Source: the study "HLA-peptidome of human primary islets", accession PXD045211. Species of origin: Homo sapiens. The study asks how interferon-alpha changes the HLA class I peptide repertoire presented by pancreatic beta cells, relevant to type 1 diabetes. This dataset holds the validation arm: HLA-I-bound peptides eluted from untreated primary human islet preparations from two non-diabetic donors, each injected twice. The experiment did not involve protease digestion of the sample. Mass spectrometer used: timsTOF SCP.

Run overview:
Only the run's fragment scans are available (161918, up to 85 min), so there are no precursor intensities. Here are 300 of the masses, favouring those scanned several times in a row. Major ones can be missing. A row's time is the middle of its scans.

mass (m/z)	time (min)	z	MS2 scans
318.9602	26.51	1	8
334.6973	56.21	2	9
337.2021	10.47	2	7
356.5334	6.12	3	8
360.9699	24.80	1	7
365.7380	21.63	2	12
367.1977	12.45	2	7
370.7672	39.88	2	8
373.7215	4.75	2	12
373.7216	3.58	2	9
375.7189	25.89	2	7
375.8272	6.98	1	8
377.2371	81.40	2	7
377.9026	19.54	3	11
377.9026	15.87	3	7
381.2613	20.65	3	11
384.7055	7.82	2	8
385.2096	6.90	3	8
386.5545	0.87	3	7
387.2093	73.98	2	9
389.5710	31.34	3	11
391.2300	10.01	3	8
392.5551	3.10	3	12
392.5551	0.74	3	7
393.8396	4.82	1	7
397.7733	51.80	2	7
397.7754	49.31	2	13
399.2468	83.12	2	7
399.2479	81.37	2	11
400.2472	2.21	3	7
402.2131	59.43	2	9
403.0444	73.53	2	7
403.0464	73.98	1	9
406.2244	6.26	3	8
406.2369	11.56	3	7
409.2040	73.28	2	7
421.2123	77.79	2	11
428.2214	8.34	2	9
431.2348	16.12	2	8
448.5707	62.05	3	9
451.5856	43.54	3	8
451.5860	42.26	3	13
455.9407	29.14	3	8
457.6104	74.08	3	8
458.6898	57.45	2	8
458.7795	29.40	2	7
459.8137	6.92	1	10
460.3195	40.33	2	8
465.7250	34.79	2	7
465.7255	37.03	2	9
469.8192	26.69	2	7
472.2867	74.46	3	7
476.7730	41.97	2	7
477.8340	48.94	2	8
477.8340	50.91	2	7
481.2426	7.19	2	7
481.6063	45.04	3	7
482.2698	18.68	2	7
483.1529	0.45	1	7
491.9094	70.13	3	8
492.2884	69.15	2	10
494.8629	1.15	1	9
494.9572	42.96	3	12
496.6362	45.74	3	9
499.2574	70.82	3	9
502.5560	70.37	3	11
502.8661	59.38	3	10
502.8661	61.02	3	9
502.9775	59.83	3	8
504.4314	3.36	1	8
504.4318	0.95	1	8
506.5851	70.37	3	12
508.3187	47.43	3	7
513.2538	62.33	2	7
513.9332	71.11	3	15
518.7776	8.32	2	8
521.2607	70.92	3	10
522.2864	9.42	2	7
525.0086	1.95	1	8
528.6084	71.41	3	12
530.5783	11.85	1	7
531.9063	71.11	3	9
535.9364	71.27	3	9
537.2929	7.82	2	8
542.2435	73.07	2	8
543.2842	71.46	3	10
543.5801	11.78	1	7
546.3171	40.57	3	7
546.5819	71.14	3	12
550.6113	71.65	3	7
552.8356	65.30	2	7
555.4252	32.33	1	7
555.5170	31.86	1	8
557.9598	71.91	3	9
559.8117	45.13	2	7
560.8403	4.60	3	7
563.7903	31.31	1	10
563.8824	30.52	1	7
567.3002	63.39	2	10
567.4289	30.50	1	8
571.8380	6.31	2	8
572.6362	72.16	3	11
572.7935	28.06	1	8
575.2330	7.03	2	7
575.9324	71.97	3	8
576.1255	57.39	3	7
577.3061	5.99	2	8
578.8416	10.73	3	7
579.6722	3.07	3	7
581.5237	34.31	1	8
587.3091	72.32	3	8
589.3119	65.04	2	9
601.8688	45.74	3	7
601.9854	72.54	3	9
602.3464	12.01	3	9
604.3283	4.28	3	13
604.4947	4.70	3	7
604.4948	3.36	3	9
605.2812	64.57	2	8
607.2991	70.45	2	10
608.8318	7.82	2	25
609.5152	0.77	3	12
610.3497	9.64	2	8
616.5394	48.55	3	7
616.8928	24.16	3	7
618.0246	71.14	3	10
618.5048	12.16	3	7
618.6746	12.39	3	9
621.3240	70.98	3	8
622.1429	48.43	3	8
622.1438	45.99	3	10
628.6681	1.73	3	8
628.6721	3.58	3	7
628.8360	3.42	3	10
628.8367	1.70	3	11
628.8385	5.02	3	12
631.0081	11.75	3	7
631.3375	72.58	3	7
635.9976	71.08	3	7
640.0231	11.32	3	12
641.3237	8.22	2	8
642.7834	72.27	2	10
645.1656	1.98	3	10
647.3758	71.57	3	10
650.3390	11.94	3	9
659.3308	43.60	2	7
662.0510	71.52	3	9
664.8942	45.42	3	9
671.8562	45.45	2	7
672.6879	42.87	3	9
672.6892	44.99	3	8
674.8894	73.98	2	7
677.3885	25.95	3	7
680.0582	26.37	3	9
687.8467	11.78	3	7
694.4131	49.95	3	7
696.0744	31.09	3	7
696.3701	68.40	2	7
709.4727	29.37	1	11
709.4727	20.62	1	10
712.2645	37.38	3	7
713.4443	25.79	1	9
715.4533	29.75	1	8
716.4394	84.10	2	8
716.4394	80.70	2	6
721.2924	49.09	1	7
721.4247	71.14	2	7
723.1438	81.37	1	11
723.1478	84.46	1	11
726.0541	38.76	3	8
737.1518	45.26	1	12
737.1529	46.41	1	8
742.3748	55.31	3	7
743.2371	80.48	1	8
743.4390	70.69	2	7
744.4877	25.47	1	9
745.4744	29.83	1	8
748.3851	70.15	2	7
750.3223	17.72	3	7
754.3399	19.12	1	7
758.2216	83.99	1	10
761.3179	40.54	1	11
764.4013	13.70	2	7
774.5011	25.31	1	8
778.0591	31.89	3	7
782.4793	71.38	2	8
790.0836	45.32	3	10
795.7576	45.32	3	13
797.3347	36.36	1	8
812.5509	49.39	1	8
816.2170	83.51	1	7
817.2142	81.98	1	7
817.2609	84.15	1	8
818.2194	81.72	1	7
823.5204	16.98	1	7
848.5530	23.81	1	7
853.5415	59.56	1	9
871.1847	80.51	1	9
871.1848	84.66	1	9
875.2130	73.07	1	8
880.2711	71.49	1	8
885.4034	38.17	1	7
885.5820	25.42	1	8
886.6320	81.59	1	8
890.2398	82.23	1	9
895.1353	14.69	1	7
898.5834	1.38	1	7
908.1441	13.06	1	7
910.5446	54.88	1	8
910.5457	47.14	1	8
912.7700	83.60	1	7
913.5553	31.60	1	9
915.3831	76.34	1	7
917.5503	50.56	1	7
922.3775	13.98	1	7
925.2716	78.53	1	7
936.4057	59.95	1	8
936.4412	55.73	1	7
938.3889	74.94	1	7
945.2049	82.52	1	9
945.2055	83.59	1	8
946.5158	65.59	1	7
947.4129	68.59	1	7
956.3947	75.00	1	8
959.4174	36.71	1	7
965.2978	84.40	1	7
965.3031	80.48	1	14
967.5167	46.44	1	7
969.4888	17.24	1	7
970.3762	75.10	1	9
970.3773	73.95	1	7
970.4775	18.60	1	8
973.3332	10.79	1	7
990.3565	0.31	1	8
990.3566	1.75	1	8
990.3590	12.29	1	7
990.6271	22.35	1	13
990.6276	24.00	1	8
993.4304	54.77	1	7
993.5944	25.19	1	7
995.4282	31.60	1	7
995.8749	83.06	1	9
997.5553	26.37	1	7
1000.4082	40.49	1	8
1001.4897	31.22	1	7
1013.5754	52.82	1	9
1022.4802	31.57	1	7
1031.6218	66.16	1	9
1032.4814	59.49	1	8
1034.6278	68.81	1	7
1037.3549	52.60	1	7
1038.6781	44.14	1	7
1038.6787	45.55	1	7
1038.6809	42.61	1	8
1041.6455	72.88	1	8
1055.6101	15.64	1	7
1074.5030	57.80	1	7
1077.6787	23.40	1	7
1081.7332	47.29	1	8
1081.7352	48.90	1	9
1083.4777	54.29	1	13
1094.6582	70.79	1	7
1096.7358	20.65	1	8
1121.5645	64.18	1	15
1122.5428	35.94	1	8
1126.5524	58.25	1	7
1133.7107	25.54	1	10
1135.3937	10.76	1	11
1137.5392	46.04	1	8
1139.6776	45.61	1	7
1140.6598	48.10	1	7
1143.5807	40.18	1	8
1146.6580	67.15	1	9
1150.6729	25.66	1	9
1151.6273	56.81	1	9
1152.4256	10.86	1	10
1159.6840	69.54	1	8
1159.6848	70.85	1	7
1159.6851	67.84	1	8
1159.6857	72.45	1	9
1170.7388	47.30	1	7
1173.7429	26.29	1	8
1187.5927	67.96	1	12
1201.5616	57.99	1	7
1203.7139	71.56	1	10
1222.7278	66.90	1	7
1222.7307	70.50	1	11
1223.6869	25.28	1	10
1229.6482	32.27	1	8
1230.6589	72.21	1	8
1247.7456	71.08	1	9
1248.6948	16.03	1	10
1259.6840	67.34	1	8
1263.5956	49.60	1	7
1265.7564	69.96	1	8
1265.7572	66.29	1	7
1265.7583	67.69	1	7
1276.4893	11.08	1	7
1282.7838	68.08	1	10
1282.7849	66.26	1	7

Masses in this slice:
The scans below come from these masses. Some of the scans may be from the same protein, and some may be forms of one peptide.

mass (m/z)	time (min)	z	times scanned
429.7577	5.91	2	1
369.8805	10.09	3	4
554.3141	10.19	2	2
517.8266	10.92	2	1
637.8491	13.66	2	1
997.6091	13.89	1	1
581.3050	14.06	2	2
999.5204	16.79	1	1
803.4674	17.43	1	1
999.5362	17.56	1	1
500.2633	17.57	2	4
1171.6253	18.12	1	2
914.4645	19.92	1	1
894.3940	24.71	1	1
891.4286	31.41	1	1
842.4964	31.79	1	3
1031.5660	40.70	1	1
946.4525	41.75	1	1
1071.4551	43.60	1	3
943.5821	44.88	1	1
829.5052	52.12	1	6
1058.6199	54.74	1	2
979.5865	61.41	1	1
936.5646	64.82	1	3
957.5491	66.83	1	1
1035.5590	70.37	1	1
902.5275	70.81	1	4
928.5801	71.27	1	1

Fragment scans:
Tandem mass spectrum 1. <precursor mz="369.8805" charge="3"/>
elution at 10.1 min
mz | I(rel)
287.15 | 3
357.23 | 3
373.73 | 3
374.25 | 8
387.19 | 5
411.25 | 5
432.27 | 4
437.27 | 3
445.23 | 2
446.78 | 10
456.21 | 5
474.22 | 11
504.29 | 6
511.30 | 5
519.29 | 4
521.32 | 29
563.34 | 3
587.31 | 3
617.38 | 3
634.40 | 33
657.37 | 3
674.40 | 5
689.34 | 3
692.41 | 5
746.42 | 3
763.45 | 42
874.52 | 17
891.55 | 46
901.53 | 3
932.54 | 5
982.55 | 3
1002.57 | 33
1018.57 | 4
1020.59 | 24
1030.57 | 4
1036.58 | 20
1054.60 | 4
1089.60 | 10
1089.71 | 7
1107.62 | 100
Explained peaks: y3-NH3 = 357.23 | y3 = 374.25 | internal-EKE = 387.19 | internal-FRK = 432.27 | y7-H2O(2+) = 437.27 | b4-H2O = 456.21 | b4 = 474.22 | y4-NH3 = 504.29 | y4 = 521.32 | b5 = 587.31 | y5-NH3 = 617.38 | y5 = 634.40 | y6-NH3 = 746.42 | y6 = 763.45 | y7-NH3 = 874.52 | y7 = 891.55 | y8-H2O = 1002.57 | b8 = 1018.57 | y8 = 1020.59 | p = 1107.62
Candidate: SEKELFRKA
Confidence in the match: 0.99
Source protein: Dual oxidase 2 (DUOX2, Q9NRD8)

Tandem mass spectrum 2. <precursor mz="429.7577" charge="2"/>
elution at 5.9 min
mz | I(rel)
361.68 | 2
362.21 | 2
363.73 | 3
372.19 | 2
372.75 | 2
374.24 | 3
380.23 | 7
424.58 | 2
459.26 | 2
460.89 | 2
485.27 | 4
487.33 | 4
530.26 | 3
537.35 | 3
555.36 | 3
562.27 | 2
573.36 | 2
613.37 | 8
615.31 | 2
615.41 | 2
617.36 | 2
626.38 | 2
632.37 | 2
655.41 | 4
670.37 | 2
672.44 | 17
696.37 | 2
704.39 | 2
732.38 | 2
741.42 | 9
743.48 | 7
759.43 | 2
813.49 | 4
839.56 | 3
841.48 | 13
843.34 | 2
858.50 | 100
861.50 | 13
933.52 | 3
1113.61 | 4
Explained peaks: b7-H2O(2+) = 362.21 | y7-NH3(2+) = 363.73 | b4 = 372.19 | y3 = 374.24 | b5 = 485.27 | y4 = 487.33 | b6 = 613.37 | y5 = 615.41 | y6-NH3 = 655.41 | y6 = 672.44 | b7 = 741.42 | y7 = 743.48 | p = 858.50
Candidate: DAGKIKQV
Confidence in the match: 0.99
Source protein: TGF-beta-activated kinase 1 and MAP3K7-binding protein 1 (TAB1, Q15750)

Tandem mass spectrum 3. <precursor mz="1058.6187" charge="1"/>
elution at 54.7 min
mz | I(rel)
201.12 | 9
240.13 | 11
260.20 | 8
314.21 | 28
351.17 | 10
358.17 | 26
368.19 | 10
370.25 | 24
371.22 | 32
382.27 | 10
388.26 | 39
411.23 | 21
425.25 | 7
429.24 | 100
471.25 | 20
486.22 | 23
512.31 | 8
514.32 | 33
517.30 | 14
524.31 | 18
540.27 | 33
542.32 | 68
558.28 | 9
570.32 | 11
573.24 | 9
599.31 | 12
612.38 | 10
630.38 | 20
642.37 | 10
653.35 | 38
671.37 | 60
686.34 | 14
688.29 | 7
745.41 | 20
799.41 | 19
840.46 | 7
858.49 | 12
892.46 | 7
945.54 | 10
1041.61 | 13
Explained peaks: b2 = 201.12 | y2 = 260.20 | b3 = 314.21 | internal-DLE = 358.17 | y3-H2O = 370.25 | y3 = 388.26 | b4-H2O = 411.23 | b4 = 429.24 | internal-LDLE = 471.25 | internal-DLEQ = 486.22 | a5 = 514.32 | y4 = 517.30 | b5-H2O = 524.31 | b5 = 542.32 | y5-H2O = 612.38 | y5 = 630.38 | b6-H2O = 653.35 | b6 = 671.37 | y6 = 745.41 | b7 = 799.41 | y7 = 858.49 | p-NH3 = 1041.61
Candidate: SLLDLEQKL
Confidence in the match: 0.99
Source protein: Peroxisomal biogenesis factor 3 (PEX3, P56589)

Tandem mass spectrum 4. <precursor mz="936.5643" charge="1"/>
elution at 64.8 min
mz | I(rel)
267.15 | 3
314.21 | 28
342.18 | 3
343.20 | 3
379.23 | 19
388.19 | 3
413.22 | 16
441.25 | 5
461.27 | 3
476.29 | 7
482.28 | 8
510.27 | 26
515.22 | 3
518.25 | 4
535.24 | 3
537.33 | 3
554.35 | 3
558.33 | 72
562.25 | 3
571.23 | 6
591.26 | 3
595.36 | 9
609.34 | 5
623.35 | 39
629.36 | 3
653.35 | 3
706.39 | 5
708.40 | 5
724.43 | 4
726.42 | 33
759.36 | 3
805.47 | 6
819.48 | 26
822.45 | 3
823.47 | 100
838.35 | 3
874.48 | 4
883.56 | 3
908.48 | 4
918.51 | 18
Explained peaks: y3 = 314.21 | internal-PFP = 342.18 | b4 = 379.23 | internal-PAPF = 413.22 | internal-PFPV = 441.25 | y4 = 461.27 | b5 = 476.29 | internal-PPAPF = 510.27 | y5 = 558.33 | a6 = 595.36 | internal-PAPFPV = 609.34 | b6 = 623.35 | y7 = 726.42 | b8 = 819.48 | y8 = 823.47
Candidate: LPPAPFPVV
Confidence in the match: 0.99
Source protein: Vacuolar protein sorting-associated protein 37C (VPS37C, A5D8V6)

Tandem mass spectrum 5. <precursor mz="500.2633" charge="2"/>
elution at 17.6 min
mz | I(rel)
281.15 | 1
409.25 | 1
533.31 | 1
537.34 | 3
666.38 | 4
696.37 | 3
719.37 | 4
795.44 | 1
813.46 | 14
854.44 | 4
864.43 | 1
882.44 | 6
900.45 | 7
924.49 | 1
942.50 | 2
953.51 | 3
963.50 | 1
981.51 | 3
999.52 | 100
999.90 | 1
Explained peaks: y2 = 281.15 | y3 = 409.25 | internal-FEKK = 533.31 | y4 = 537.34 | y5 = 666.38 | b6 = 719.37 | y6-H2O = 795.44 | y6 = 813.46 | a7 = 854.44 | b7-H2O = 864.43 | b7 = 882.44 | y7-H2O = 924.49 | y7 = 942.50 | p = 999.52
Candidate: GEFEKKYV
Confidence in the match: 0.99
Source protein: GTP-binding nuclear protein Ran (RAN, P62826)

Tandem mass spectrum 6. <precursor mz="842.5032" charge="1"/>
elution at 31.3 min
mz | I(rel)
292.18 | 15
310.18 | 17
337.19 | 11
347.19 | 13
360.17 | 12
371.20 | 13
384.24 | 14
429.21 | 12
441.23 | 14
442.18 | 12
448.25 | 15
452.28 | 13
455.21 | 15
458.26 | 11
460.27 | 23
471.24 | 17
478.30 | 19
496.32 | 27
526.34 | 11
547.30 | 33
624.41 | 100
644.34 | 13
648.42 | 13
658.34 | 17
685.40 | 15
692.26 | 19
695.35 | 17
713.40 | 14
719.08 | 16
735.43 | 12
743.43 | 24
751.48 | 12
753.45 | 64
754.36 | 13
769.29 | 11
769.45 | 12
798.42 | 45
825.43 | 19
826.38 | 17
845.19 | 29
Explained peaks: y3 = 347.19 | internal-SLKE = 458.26 | y4 = 460.27 | b5-H2O = 478.30 | b5 = 496.32 | y5 = 547.30 | b6 = 624.41 | b7-H2O = 735.43 | y7 = 743.43 | b7 = 753.45
Candidate: VPVSLKEA
Confidence in the match: 0.95
Source protein: Spectrin beta chain, non-erythrocytic 1 (SPTBN1, Q01082)

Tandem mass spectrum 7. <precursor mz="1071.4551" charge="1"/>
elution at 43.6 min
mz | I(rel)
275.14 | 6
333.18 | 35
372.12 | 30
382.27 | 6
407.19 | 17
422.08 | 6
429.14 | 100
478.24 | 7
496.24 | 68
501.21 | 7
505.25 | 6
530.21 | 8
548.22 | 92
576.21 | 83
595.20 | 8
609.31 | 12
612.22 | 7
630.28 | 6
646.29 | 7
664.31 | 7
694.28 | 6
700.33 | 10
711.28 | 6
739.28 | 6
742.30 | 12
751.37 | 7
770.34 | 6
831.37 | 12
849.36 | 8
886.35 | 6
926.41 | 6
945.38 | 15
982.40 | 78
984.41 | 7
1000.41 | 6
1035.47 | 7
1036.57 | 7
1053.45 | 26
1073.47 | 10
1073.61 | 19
Explained peaks: y3 = 333.18 | b3 = 372.12 | internal-YKD = 407.19 | b4 = 429.14 | y4-H2O = 478.24 | y4 = 496.24 | a5 = 548.22 | b5 = 576.21 | y6 = 700.33 | a6 = 711.28 | b6 = 739.28 | y7 = 831.37 | b7-H2O = 849.36 | b8 = 982.40 | p-H2O = 1053.45
Candidate: (-17.03)-QEMGFYKDA
Confidence in the match: 0.99
Source protein: Spectrin beta chain, non-erythrocytic 1 (SPTBN1, Q01082)

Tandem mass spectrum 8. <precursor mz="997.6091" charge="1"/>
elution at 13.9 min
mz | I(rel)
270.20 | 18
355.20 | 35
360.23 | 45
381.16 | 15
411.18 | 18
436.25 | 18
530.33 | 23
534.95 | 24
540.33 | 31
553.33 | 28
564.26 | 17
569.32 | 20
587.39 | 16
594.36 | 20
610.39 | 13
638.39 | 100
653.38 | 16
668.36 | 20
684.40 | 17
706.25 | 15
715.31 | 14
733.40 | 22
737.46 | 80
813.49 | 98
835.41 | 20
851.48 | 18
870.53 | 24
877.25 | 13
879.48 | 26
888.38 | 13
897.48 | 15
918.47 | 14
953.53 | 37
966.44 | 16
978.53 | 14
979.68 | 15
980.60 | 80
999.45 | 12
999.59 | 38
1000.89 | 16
Explained peaks: internal-PEK = 355.20 | y3 = 360.23 | y5 = 587.39 | b6 = 638.39 | b7 = 737.46 | y7 = 813.49 | p-NH3 = 980.60
Candidate: ALPEKVVNK
Confidence in the match: 0.90
Source protein: AT-rich interactive domain-containing protein 4B (ARID4B, Q4LE39)

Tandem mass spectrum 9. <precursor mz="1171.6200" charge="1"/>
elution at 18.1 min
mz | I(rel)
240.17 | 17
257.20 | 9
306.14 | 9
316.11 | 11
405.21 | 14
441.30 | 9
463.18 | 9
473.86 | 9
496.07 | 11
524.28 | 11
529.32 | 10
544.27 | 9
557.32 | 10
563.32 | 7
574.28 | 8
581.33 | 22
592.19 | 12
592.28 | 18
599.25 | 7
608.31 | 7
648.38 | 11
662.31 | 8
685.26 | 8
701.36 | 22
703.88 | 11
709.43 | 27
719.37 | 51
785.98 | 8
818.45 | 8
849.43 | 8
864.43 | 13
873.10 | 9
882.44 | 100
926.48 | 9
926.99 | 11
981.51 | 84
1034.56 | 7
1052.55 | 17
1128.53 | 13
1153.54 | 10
Relative to scan 5, this peptide measures about 172.10 Da heavier. The peaks in common include that scan's b6 and b7. Shifted by that mass: scan 5's y4 to 709.43 (y6 here).
Explained peaks: internal-KK = 257.20 | a3 = 306.14 | internal-FEK = 405.21 | b4 = 463.18 | y5-H2O = 563.32 | y5 = 581.33 | b6-H2O = 701.36 | y6 = 709.43 | b6 = 719.37 | b7-H2O = 864.43 | b7 = 882.44 | b8 = 981.51 | b9 = 1052.55
Candidate: GEFEKKYVAT
Confidence in the match: 0.99
Source protein: GTP-binding nuclear protein Ran (RAN, P62826)

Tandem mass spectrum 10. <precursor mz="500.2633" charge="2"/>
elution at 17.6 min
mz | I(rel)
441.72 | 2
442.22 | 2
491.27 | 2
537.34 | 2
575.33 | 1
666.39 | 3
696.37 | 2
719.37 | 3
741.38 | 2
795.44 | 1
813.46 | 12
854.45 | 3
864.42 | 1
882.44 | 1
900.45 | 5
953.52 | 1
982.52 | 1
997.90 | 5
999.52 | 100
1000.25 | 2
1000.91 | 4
Same precursor as scan 5 and at about the same time. Shared peaks include that scan's b6, b7, y4, y5 and y6.
Explained peaks: b7(2+) = 441.72 | y4 = 537.34 | y5 = 666.39 | b6 = 719.37 | y6-H2O = 795.44 | y6 = 813.46 | a7 = 854.45 | b7-H2O = 864.42 | b7 = 882.44 | p = 999.52
Candidate: GEFEKKYV
Confidence in the match: 0.99
Source protein: GTP-binding nuclear protein Ran (RAN, P62826)

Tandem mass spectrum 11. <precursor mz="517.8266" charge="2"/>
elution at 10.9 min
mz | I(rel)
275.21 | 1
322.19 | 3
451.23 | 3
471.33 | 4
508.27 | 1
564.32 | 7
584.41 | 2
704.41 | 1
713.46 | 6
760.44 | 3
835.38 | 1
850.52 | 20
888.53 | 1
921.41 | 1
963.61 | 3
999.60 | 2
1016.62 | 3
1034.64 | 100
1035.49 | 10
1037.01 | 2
Explained peaks: y2 = 275.21 | b3 = 322.19 | b4 = 451.23 | y4 = 471.33 | b5 = 564.32 | y5 = 584.41 | y6 = 713.46 | b7 = 760.44 | y7 = 850.52 | b8 = 888.53 | y8 = 963.61 | p = 1034.64
Candidate: ALHEIPVKK
Confidence in the match: 0.99
Source protein: Insulin-like growth factor-binding protein 7 (IGFBP7, Q16270)

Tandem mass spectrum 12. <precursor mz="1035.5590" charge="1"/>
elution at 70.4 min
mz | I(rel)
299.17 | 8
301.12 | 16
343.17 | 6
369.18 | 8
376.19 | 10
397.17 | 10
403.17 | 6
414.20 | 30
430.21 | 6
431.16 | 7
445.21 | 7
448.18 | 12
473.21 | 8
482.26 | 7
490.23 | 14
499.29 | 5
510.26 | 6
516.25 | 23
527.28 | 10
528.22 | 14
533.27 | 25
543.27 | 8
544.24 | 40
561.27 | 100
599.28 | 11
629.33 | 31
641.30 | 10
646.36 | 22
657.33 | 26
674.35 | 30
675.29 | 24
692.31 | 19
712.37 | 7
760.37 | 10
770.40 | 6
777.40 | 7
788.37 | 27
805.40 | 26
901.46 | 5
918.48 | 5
Explained peaks: internal-NAI = 299.17 | internal-DNA = 301.12 | internal-LDN = 343.17 | b3 = 376.19 | internal-LDNA = 414.20 | internal-NAIM = 430.21 | b4-NH3 = 473.21 | b4 = 490.23 | a5 = 533.27 | b5-NH3 = 544.24 | b5 = 561.27 | a6 = 646.36 | b6-NH3 = 657.33 | b6 = 674.35 | a7 = 777.40 | b7-NH3 = 788.37 | b7 = 805.40 | b8-NH3 = 901.46 | b8 = 918.48
Candidate: FLDNAIMIV
Confidence in the match: 0.99
Source protein: Transmembrane protein 65 (TMEM65, Q6PI78)

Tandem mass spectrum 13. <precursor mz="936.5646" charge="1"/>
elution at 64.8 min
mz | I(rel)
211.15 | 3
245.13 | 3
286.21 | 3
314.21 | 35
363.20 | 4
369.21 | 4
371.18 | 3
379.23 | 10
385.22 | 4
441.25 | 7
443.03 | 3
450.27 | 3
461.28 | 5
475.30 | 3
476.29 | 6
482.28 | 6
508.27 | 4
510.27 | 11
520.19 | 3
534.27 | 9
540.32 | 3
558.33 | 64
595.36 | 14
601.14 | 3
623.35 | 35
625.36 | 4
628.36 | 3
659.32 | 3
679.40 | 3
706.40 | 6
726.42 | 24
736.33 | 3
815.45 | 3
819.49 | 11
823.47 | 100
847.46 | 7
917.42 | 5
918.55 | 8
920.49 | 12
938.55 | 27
The same precursor as scan 4 and at about the same time. Recurring here: scan 4's b5, b6, b8, y3, y4, y5, y7 and y8.
Explained peaks: b2 = 211.15 | internal-PF = 245.13 | y3 = 314.21 | internal-PPAP = 363.20 | b4 = 379.23 | internal-PFPV = 441.25 | y4 = 461.28 | b5 = 476.29 | internal-PPAPF = 510.27 | y5 = 558.33 | a6 = 595.36 | b6 = 623.35 | y7 = 726.42 | b8 = 819.49 | y8 = 823.47 | p-H2O = 918.55
Candidate: LPPAPFPVV
Confidence in the match: 0.99
Source protein: Vacuolar protein sorting-associated protein 37C (VPS37C, A5D8V6)

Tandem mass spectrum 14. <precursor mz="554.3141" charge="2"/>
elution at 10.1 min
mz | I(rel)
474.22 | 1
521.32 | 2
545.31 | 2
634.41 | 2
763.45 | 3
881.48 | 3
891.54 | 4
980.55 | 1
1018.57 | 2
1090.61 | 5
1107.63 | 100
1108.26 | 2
The same neutral mass as scan 1, at another charge and at about the same time. Shared peaks include that scan's b4, b8, y4, y5, y6 and y7.
Explained peaks: b4 = 474.22 | y4 = 521.32 | p-H2O(2+) = 545.31 | y5 = 634.41 | y6 = 763.45 | y7 = 891.54 | b8 = 1018.57 | p = 1107.63
Candidate: SEKELFRKA
Confidence in the match: 0.90
Source protein: Dual oxidase 2 (DUOX2, Q9NRD8)

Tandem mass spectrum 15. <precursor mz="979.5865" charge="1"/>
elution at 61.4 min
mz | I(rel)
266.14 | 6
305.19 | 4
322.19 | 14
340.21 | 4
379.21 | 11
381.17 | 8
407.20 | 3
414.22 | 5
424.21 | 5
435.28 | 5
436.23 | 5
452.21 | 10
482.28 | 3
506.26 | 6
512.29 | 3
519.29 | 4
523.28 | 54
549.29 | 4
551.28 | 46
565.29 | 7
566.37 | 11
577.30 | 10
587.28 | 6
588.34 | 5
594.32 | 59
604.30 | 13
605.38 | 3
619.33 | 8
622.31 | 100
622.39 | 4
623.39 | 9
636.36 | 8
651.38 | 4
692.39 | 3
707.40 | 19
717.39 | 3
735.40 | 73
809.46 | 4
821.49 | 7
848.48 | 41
Explained peaks: internal-HAL = 322.19 | internal-GHAL = 379.21 | internal-WGH = 381.17 | b4 = 414.22 | internal-HALL = 435.28 | internal-WGHA = 452.21 | a5 = 523.28 | b5 = 551.28 | y5 = 566.37 | a6 = 594.32 | b6-H2O = 604.30 | b6 = 622.31 | y6 = 623.39 | a7 = 707.40 | b7-H2O = 717.39 | b7 = 735.40 | y7 = 809.46 | b8 = 848.48
Candidate: GLWGHALLL
Confidence in the match: 0.99
Source protein: Protein transport protein Sec16A (SEC16A, O15027)

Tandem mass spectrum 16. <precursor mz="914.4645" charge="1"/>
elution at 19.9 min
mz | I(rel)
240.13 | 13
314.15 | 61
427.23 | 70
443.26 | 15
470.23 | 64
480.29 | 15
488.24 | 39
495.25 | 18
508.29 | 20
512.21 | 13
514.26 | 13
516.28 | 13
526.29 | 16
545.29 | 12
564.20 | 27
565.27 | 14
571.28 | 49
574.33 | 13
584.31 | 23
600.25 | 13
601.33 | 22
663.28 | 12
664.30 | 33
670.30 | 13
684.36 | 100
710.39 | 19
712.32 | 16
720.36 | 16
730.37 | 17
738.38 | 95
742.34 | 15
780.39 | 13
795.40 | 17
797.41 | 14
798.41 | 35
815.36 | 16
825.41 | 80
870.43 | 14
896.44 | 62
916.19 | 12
Explained peaks: y3 = 314.15 | y4 = 427.23 | b5-H2O = 470.23 | b5 = 488.24 | y5 = 514.26 | y6 = 571.28 | b6 = 601.33 | y7 = 684.36 | a7 = 710.39 | b7-H2O = 720.36 | b7 = 738.38 | y8-H2O = 795.40 | a8 = 797.41 | b8 = 825.41 | p-H2O = 896.44
Candidate: TEIGSIHSA
Confidence in the match: 0.99
Source protein: Phosphofurin acidic cluster sorting protein 2 (PACS2, Q86VP3)

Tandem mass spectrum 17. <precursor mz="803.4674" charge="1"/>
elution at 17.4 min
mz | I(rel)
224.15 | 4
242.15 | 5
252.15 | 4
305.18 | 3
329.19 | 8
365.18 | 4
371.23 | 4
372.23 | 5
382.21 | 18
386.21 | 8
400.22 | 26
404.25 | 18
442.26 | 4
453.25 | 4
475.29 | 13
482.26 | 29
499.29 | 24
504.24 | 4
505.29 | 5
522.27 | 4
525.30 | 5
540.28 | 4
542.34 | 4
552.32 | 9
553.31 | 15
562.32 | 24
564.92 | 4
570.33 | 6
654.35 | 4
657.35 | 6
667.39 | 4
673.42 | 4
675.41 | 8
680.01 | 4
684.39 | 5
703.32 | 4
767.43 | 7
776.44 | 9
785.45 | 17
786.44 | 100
Explained peaks: b2 = 242.15 | y3 = 305.18 | internal-LSAV = 371.23 | a4 = 372.23 | b4-H2O = 382.21 | b4 = 400.22 | y4 = 404.25 | y5 = 475.29 | b5-NH3 = 482.26 | b5 = 499.29 | a6 = 542.34 | b6-H2O = 552.32 | b6-NH3 = 553.31 | y6 = 562.32 | b6 = 570.33 | b7 = 657.35 | y7 = 675.41 | p-H2O = 785.45 | p-NH3 = 786.44
Candidate: QLSAVASK
Confidence in the match: 0.99
Source protein: COMM domain-containing protein 9 (COMMD9, Q9P000)

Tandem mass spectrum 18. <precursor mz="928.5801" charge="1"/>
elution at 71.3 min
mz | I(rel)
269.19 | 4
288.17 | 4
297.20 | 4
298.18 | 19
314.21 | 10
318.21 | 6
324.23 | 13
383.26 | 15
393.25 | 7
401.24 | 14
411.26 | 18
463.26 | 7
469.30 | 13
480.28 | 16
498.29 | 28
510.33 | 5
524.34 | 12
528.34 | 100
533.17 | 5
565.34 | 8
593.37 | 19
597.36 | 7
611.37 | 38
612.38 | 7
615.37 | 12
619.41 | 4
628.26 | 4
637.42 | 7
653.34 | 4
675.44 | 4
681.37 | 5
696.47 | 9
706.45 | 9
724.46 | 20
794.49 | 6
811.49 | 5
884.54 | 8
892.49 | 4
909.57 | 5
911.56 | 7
Explained peaks: internal-LSP = 298.18 | b3 = 314.21 | y3 = 318.21 | internal-PLL = 324.23 | b4 = 401.24 | internal-LLSP = 411.26 | b5-H2O = 480.28 | b5 = 498.29 | y5-H2O = 510.33 | y5 = 528.34 | b6-H2O = 593.37 | y6-H2O = 597.36 | b6 = 611.37 | b6 13C = 612.38 | y6 = 615.37 | a7 = 696.47 | b7-H2O = 706.45 | b7 = 724.46 | b8 = 811.49 | p-NH3 = 911.56
Candidate: SLLSPLLSV
Confidence in the match: 0.99
Source protein: Succinate dehydrogenase assembly factor 2, mitochondrial (SDHAF2, Q9NX18)

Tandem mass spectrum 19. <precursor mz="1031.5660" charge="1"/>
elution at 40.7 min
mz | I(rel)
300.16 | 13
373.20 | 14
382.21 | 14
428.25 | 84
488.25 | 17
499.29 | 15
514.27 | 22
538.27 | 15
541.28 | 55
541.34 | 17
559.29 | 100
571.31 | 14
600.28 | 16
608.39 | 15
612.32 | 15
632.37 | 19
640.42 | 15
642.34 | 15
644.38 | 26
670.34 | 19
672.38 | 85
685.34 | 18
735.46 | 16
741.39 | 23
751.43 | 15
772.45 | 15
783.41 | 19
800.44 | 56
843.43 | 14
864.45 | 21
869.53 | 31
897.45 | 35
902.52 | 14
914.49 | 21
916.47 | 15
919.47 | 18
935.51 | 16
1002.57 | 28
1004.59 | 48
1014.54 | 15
Explained peaks: b3 = 300.16 | internal-MLQ = 373.20 | b4 = 428.25 | internal-LDKM = 488.25 | b5-H2O = 541.28 | b5 = 559.29 | a6 = 644.38 | b6 = 672.38 | a7 = 772.45 | b7-NH3 = 783.41 | b7 = 800.44 | b8-NH3 = 897.45 | b8 = 914.49 | p-NH3 = 1014.54
Candidate: ALDKMLQNV
Confidence in the match: 0.99
Source protein: Dipeptidyl peptidase 4 (DPP4, P27487)

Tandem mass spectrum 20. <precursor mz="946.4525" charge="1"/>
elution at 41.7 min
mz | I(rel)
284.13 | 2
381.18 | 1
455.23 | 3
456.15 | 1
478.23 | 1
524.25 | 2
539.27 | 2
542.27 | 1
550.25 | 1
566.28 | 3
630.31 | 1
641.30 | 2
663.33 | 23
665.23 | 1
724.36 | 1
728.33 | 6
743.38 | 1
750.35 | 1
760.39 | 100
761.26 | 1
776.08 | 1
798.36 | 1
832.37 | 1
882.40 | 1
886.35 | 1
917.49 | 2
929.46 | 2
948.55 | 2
Explained peaks: b3 = 284.13 | b4 = 381.18 | internal-PPPY = 455.23 | b5 = 478.23 | internal-PPPYS = 542.27 | y5 = 566.28 | b6 = 641.30 | y6 = 663.33 | b7 = 728.33 | y7 = 760.39
Candidate: DAPPPYSSI
Confidence in the match: 0.99
Source protein: NEDD4 family-interacting protein 1 (NDFIP1, Q9BT67)

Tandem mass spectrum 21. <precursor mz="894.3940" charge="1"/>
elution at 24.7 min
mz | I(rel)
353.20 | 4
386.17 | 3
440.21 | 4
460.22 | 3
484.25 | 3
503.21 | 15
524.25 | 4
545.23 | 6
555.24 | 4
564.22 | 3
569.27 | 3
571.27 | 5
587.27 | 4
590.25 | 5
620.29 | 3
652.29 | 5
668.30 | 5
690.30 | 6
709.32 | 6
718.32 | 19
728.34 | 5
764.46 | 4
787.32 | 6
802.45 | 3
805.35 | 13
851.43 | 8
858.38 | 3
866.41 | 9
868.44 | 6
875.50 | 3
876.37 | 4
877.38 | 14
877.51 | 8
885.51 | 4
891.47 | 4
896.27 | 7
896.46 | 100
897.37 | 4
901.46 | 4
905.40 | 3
Explained peaks: b4 = 503.21 | b5 = 590.25 | b7 = 718.32 | b8-H2O = 787.32 | b8 = 805.35 | p-H2O = 876.37 | p-NH3 = 877.38
Candidate: LEMESGASA
Confidence in the match: 0.95
Source protein: Alanine--tRNA ligase, cytoplasmic (AARS1, P49588)

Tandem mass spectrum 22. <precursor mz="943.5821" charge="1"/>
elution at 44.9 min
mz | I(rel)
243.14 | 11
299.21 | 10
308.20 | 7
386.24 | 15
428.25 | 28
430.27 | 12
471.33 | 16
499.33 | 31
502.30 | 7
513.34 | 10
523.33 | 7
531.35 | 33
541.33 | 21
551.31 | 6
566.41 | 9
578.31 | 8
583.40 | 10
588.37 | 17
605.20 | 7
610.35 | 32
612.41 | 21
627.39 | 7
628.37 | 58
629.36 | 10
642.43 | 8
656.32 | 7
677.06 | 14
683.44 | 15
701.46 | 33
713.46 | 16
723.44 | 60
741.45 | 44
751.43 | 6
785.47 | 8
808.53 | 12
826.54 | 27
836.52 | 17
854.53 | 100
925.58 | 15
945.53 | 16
Explained peaks: b2 = 243.14 | internal-LGK = 299.21 | internal-LGKS = 386.24 | internal-ELGK = 428.25 | y5-H2O = 513.34 | b5-H2O = 523.33 | y5 = 531.35 | b5 = 541.33 | y6 = 588.37 | b6-H2O = 610.35 | b6 = 628.37 | y7-H2O = 683.44 | y7 = 701.46 | a7 = 713.46 | b7-H2O = 723.44 | b7 = 741.45 | a8 = 826.54 | b8-H2O = 836.52 | b8 = 854.53 | p-H2O = 925.58
Candidate: IELGKSLLA
Confidence in the match: 0.98
Source protein: Spectrin beta chain, non-erythrocytic 1 (SPTBN1, Q01082)

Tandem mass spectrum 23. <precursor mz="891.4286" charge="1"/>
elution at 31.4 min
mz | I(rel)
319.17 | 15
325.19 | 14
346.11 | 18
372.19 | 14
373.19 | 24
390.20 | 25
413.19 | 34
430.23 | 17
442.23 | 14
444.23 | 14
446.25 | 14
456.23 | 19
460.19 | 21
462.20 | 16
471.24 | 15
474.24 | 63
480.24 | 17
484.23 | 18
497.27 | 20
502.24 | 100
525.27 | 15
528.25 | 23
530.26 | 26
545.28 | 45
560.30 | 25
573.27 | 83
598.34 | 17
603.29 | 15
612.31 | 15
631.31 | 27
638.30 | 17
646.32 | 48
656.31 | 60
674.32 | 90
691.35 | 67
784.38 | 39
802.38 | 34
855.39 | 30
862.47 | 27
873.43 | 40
Explained peaks: y3 = 319.17 | y4-H2O = 372.19 | internal-MGLA = 373.19 | y4 = 390.20 | a5 = 474.24 | b5-H2O = 484.23 | b5 = 502.24 | a6 = 545.28 | y6 = 560.30 | b6 = 573.27 | a7 = 646.32 | b7-H2O = 656.31 | b7 = 674.32 | y7 = 691.35 | b8-H2O = 784.38 | b8 = 802.38 | p-H2O = 873.43
Candidate: AEMGLATQA
Confidence in the match: 0.99
Source protein: Protein transport protein Sec16A (SEC16A, O15027)

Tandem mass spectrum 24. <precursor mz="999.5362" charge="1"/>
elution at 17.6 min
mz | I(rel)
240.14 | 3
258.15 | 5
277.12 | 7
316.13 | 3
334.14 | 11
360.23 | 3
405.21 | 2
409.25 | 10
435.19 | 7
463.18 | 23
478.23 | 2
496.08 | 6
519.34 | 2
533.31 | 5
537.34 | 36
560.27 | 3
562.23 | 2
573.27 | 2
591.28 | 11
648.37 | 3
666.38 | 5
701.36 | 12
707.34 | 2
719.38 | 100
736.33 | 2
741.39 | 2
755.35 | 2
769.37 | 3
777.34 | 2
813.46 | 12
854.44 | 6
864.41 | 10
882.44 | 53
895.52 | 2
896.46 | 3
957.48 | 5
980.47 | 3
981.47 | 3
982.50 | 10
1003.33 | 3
Same neutral mass as scan 5, in a different charge state and at about the same time. Recurring here: scan 5's b6, b7, y3, y4, y5 and y6.
Explained peaks: internal-EK-H2O = 240.14 | internal-EK = 258.15 | internal-EF = 277.12 | b3 = 334.14 | internal-FEK = 405.21 | y3 = 409.25 | a4 = 435.19 | b4 = 463.18 | y4-H2O = 519.34 | internal-FEKK = 533.31 | y4 = 537.34 | b5-H2O = 573.27 | b5 = 591.28 | y5-H2O = 648.37 | y5 = 666.38 | b6-H2O = 701.36 | b6 = 719.38 | y6 = 813.46 | a7 = 854.44 | b7-H2O = 864.41 | b7 = 882.44 | p-NH3 = 982.50
Candidate: GEFEKKYV
Confidence in the match: 0.90
Source protein: GTP-binding nuclear protein Ran (RAN, P62826)

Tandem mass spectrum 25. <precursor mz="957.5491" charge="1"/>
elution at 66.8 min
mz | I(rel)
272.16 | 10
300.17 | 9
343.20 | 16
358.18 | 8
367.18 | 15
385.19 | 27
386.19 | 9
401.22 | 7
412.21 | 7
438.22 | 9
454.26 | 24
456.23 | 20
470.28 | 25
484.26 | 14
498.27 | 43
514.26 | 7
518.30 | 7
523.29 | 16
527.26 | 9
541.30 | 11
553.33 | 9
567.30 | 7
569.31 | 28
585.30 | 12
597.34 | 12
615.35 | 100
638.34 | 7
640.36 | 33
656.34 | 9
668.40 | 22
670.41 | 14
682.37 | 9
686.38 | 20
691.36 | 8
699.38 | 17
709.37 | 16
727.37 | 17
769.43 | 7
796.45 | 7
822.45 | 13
Explained peaks: b3 = 272.16 | b4 = 343.20 | internal-PTW-H2O = 367.18 | internal-PTW = 385.19 | internal-PTW 13C = 386.19 | internal-TWL = 401.22 | internal-PTWL = 498.27 | y4 = 518.30 | b6-H2O = 523.29 | b6 = 541.30 | y5-H2O = 597.34 | y5 = 615.35 | y6-H2O = 668.40 | y6 = 686.38 | a7 = 699.38 | b7-H2O = 709.37 | b7 = 727.37 | b8-H2O = 822.45
Candidate: SLAAPTWLV
Confidence in the match: 0.99
Source protein: Protein transport protein Sec16A (SEC16A, O15027)

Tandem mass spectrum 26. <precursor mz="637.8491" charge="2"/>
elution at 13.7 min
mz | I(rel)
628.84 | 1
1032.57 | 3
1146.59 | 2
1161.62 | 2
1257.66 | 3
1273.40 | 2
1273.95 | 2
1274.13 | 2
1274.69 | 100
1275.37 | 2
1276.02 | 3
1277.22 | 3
Explained peaks: p-H2O(2+) = 628.84 | y8 = 1032.57 | y9 = 1161.62 | p = 1274.69
Candidate: LENQMEVRKK
Confidence in the match: 0.60
Source protein: Spectrin beta chain, non-erythrocytic 1 (SPTBN1, Q01082), if the peptide is right

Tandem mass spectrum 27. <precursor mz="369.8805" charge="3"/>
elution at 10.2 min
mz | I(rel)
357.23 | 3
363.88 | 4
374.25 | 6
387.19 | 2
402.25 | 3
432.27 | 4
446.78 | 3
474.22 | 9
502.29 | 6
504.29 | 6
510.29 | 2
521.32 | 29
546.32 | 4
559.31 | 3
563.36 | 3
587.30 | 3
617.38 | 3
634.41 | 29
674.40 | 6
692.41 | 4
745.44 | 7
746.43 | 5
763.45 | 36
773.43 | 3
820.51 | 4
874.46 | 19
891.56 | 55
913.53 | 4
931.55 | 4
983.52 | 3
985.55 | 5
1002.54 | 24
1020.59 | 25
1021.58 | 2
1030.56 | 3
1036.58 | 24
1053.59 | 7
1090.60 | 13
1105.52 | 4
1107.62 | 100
Same precursor as scan 1 and at about the same time. Shared peaks include that scan's b4, b5, y3, y4, y5, y6 and y8.
Explained peaks: y3-NH3 = 357.23 | p-H2O(3+) = 363.88 | y3 = 374.25 | internal-EKE = 387.19 | internal-FRK = 432.27 | b4 = 474.22 | y4-NH3 = 504.29 | y4 = 521.32 | a5 = 559.31 | b5 = 587.30 | y5-NH3 = 617.38 | y5 = 634.41 | y6-H2O = 745.44 | y6-H2O 13C = 746.43 | y6 = 763.45 | y8 = 1020.59 | y8 13C = 1021.58 | p = 1107.62
Candidate: SEKELFRKA
Confidence in the match: 0.99
Source protein: Dual oxidase 2 (DUOX2, Q9NRD8)

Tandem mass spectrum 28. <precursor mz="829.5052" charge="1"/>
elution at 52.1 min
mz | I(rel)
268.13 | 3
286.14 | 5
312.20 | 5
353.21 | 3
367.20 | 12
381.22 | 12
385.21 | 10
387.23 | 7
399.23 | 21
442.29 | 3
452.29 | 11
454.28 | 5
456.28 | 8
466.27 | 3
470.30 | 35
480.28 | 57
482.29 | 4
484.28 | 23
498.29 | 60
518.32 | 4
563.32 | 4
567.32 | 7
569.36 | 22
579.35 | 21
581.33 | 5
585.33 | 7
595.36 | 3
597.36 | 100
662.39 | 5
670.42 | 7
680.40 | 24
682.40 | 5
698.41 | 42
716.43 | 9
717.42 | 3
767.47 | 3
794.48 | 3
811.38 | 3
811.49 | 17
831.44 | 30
Explained peaks: internal-PTS-H2O = 268.13 | internal-PTS = 286.14 | b3 = 312.20 | b4-H2O = 381.22 | internal-PTSV = 385.21 | internal-TSVV = 387.23 | b4 = 399.23 | a5 = 470.30 | b5-H2O = 480.28 | internal-PTSVV = 484.28 | b5 = 498.29 | y5 = 518.32 | a6 = 569.36 | b6-H2O = 579.35 | internal-PTSVVT = 585.33 | b6 = 597.36 | a7 = 670.42 | b7-H2O = 680.40 | b7 = 698.41 | y7 = 716.43 | y7 13C = 717.42 | p-H2O = 811.49
Candidate: LPTSVVTI
Confidence in the match: 0.98
Source protein: Spectrin beta chain, non-erythrocytic 1 (SPTBN1, Q01082)

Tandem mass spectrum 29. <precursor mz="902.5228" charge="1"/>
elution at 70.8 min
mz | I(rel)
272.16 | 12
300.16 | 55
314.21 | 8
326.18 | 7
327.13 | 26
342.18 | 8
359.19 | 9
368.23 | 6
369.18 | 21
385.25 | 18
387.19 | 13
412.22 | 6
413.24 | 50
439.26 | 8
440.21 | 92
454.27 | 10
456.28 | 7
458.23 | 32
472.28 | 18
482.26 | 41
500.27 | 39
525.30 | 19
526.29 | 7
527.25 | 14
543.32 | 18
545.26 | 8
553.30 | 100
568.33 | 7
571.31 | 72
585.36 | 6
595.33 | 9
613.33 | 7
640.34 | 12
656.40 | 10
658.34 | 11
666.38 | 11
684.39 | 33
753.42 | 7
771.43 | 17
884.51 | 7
Explained peaks: a3 = 272.16 | b3 = 300.16 | y3-H2O = 314.21 | internal-SALS = 359.19 | y4-H2O = 385.25 | b4 = 413.24 | y5-H2O = 472.28 | b5-H2O = 482.26 | b5 = 500.27 | a6 = 543.32 | b6-H2O = 553.30 | b6 = 571.31 | y6-H2O = 585.36 | a7 = 656.40 | b7-H2O = 666.38 | b7 = 684.39 | b8-H2O = 753.42 | b8 = 771.43 | p-H2O = 884.51
Candidate: DALLSALSI
Confidence in the match: 0.99
Source protein: Spectrin beta chain, non-erythrocytic 1 (SPTBN1, Q01082)

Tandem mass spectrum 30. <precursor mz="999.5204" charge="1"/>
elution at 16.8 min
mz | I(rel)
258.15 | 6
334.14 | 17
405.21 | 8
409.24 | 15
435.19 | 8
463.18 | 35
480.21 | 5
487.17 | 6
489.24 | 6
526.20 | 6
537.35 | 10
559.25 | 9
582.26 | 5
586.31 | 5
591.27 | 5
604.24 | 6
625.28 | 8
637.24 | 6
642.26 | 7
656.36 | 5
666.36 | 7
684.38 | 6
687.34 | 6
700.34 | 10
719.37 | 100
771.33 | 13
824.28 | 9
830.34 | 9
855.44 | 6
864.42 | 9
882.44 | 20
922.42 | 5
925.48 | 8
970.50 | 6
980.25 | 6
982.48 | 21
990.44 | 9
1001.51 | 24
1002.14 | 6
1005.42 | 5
Same neutral mass as scan 5, at another charge. Shared peaks include that scan's b6, b7, y3 and y4.
Explained peaks: internal-EK = 258.15 | b3 = 334.14 | internal-FEK = 405.21 | y3 = 409.24 | a4 = 435.19 | b4 = 463.18 | y4 = 537.35 | b5 = 591.27 | b6 = 719.37 | b7-H2O = 864.42 | b7 = 882.44 | y7-NH3 = 925.48 | p-NH3 = 982.48
Candidate: GEFEKKYV
Confidence in the match: 0.99
Source protein: GTP-binding nuclear protein Ran (RAN, P62826)

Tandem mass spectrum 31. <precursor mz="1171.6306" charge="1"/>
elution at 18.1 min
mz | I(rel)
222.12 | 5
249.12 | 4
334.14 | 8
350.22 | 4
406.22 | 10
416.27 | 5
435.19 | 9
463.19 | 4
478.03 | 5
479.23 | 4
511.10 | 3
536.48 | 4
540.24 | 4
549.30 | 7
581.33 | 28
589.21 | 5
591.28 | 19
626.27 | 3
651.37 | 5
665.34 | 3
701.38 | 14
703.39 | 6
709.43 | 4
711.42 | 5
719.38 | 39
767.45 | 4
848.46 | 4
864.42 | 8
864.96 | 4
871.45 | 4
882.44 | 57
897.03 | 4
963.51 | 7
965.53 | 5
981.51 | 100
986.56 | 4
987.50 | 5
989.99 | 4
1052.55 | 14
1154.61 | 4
The same precursor as scan 9 and at about the same time. Recurring here: that scan's b4, b6, b7, b8, b9, y5 and y6.
Explained peaks: a4 = 435.19 | b4 = 463.19 | internal-EKKY = 549.30 | y5 = 581.33 | b5 = 591.28 | y6 = 709.43 | b6 = 719.38 | b7-H2O = 864.42 | b7 = 882.44 | b8-H2O = 963.51 | b8 = 981.51 | b9 = 1052.55
Candidate: GEFEKKYVAT
Confidence in the match: 0.90
Source protein: GTP-binding nuclear protein Ran (RAN, P62826)

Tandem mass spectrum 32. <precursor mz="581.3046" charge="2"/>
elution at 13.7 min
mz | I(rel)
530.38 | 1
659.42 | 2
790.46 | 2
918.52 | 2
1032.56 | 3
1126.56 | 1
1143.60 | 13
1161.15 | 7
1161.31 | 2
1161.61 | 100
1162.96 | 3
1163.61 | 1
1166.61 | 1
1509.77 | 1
Explained peaks: y4 = 530.38 | y5 = 659.42 | y6 = 790.46 | y7 = 918.52 | y8 = 1032.56 | p = 1161.61
Candidate: ENQMEVRKK
Confidence in the match: 0.90
Source protein: Spectrin beta chain, non-erythrocytic 1 (SPTBN1, Q01082)

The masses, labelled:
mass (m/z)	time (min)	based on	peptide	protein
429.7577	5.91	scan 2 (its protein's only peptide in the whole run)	DAGKIKQV	TAB1 (rests on one peptide)
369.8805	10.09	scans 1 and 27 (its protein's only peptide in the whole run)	SEKELFRKA	DUOX2 (rests on one peptide)
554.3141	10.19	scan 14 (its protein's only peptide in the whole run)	SEKELFRKA	DUOX2 (rests on one peptide)
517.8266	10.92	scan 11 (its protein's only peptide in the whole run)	ALHEIPVKK	IGFBP7 (rests on one peptide)
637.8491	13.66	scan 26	LENQMEVRKK (uncertain)	SPTBN1, if the peptide is right
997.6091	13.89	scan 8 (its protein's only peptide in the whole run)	ALPEKVVNK	ARID4B (rests on one peptide)
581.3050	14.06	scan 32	ENQMEVRKK	SPTBN1
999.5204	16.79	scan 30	GEFEKKYV	RAN
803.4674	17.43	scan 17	QLSAVASK	COMMD9
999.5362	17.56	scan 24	GEFEKKYV	RAN
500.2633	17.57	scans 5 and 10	GEFEKKYV	RAN
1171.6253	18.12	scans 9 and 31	GEFEKKYVAT	RAN
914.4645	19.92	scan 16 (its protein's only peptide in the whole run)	TEIGSIHSA	PACS2 (rests on one peptide)
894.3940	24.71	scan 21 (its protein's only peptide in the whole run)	LEMESGASA	AARS1 (rests on one peptide)
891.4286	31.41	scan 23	AEMGLATQA	SEC16A
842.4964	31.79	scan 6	VPVSLKEA	SPTBN1
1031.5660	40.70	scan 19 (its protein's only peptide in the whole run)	ALDKMLQNV	DPP4 (rests on one peptide)
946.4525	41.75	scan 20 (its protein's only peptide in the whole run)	DAPPPYSSI	NDFIP1 (rests on one peptide)
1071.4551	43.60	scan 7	(-17.03)-QEMGFYKDA	SPTBN1
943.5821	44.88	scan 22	IELGKSLLA	SPTBN1
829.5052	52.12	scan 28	LPTSVVTI	SPTBN1
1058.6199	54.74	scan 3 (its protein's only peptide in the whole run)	SLLDLEQKL	PEX3 (rests on one peptide)
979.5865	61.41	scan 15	GLWGHALLL	SEC16A
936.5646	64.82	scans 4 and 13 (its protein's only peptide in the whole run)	LPPAPFPVV	VPS37C (rests on one peptide)
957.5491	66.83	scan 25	SLAAPTWLV	SEC16A
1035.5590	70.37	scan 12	FLDNAIMIV	TMEM65
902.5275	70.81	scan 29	DALLSALSI	SPTBN1
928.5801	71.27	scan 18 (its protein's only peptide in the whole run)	SLLSPLLSV	SDHAF2 (rests on one peptide)

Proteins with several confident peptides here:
- Scans 5, 9, 10, 24, 30 and 31: 2 peptides of GTP-binding nuclear protein Ran (RAN, P62826). These scans cover residues 33-42 of its 216 residues.
- Scans 6, 7, 22, 28, 29 and 32: 6 peptides of Spectrin beta chain, non-erythrocytic 1 (SPTBN1, Q01082). These scans cover residues 949-957, 1426-1434, 1971-1979, 2232-2240, 2253-2260 and 2329-2336 of its 2364 residues. Scan 26 may belong here too.
- Scans 15, 23 and 25: 3 peptides of Protein transport protein Sec16A (SEC16A, O15027). These scans cover residues 1641-1649, 1814-1822 and 1870-1878 of its 2357 residues.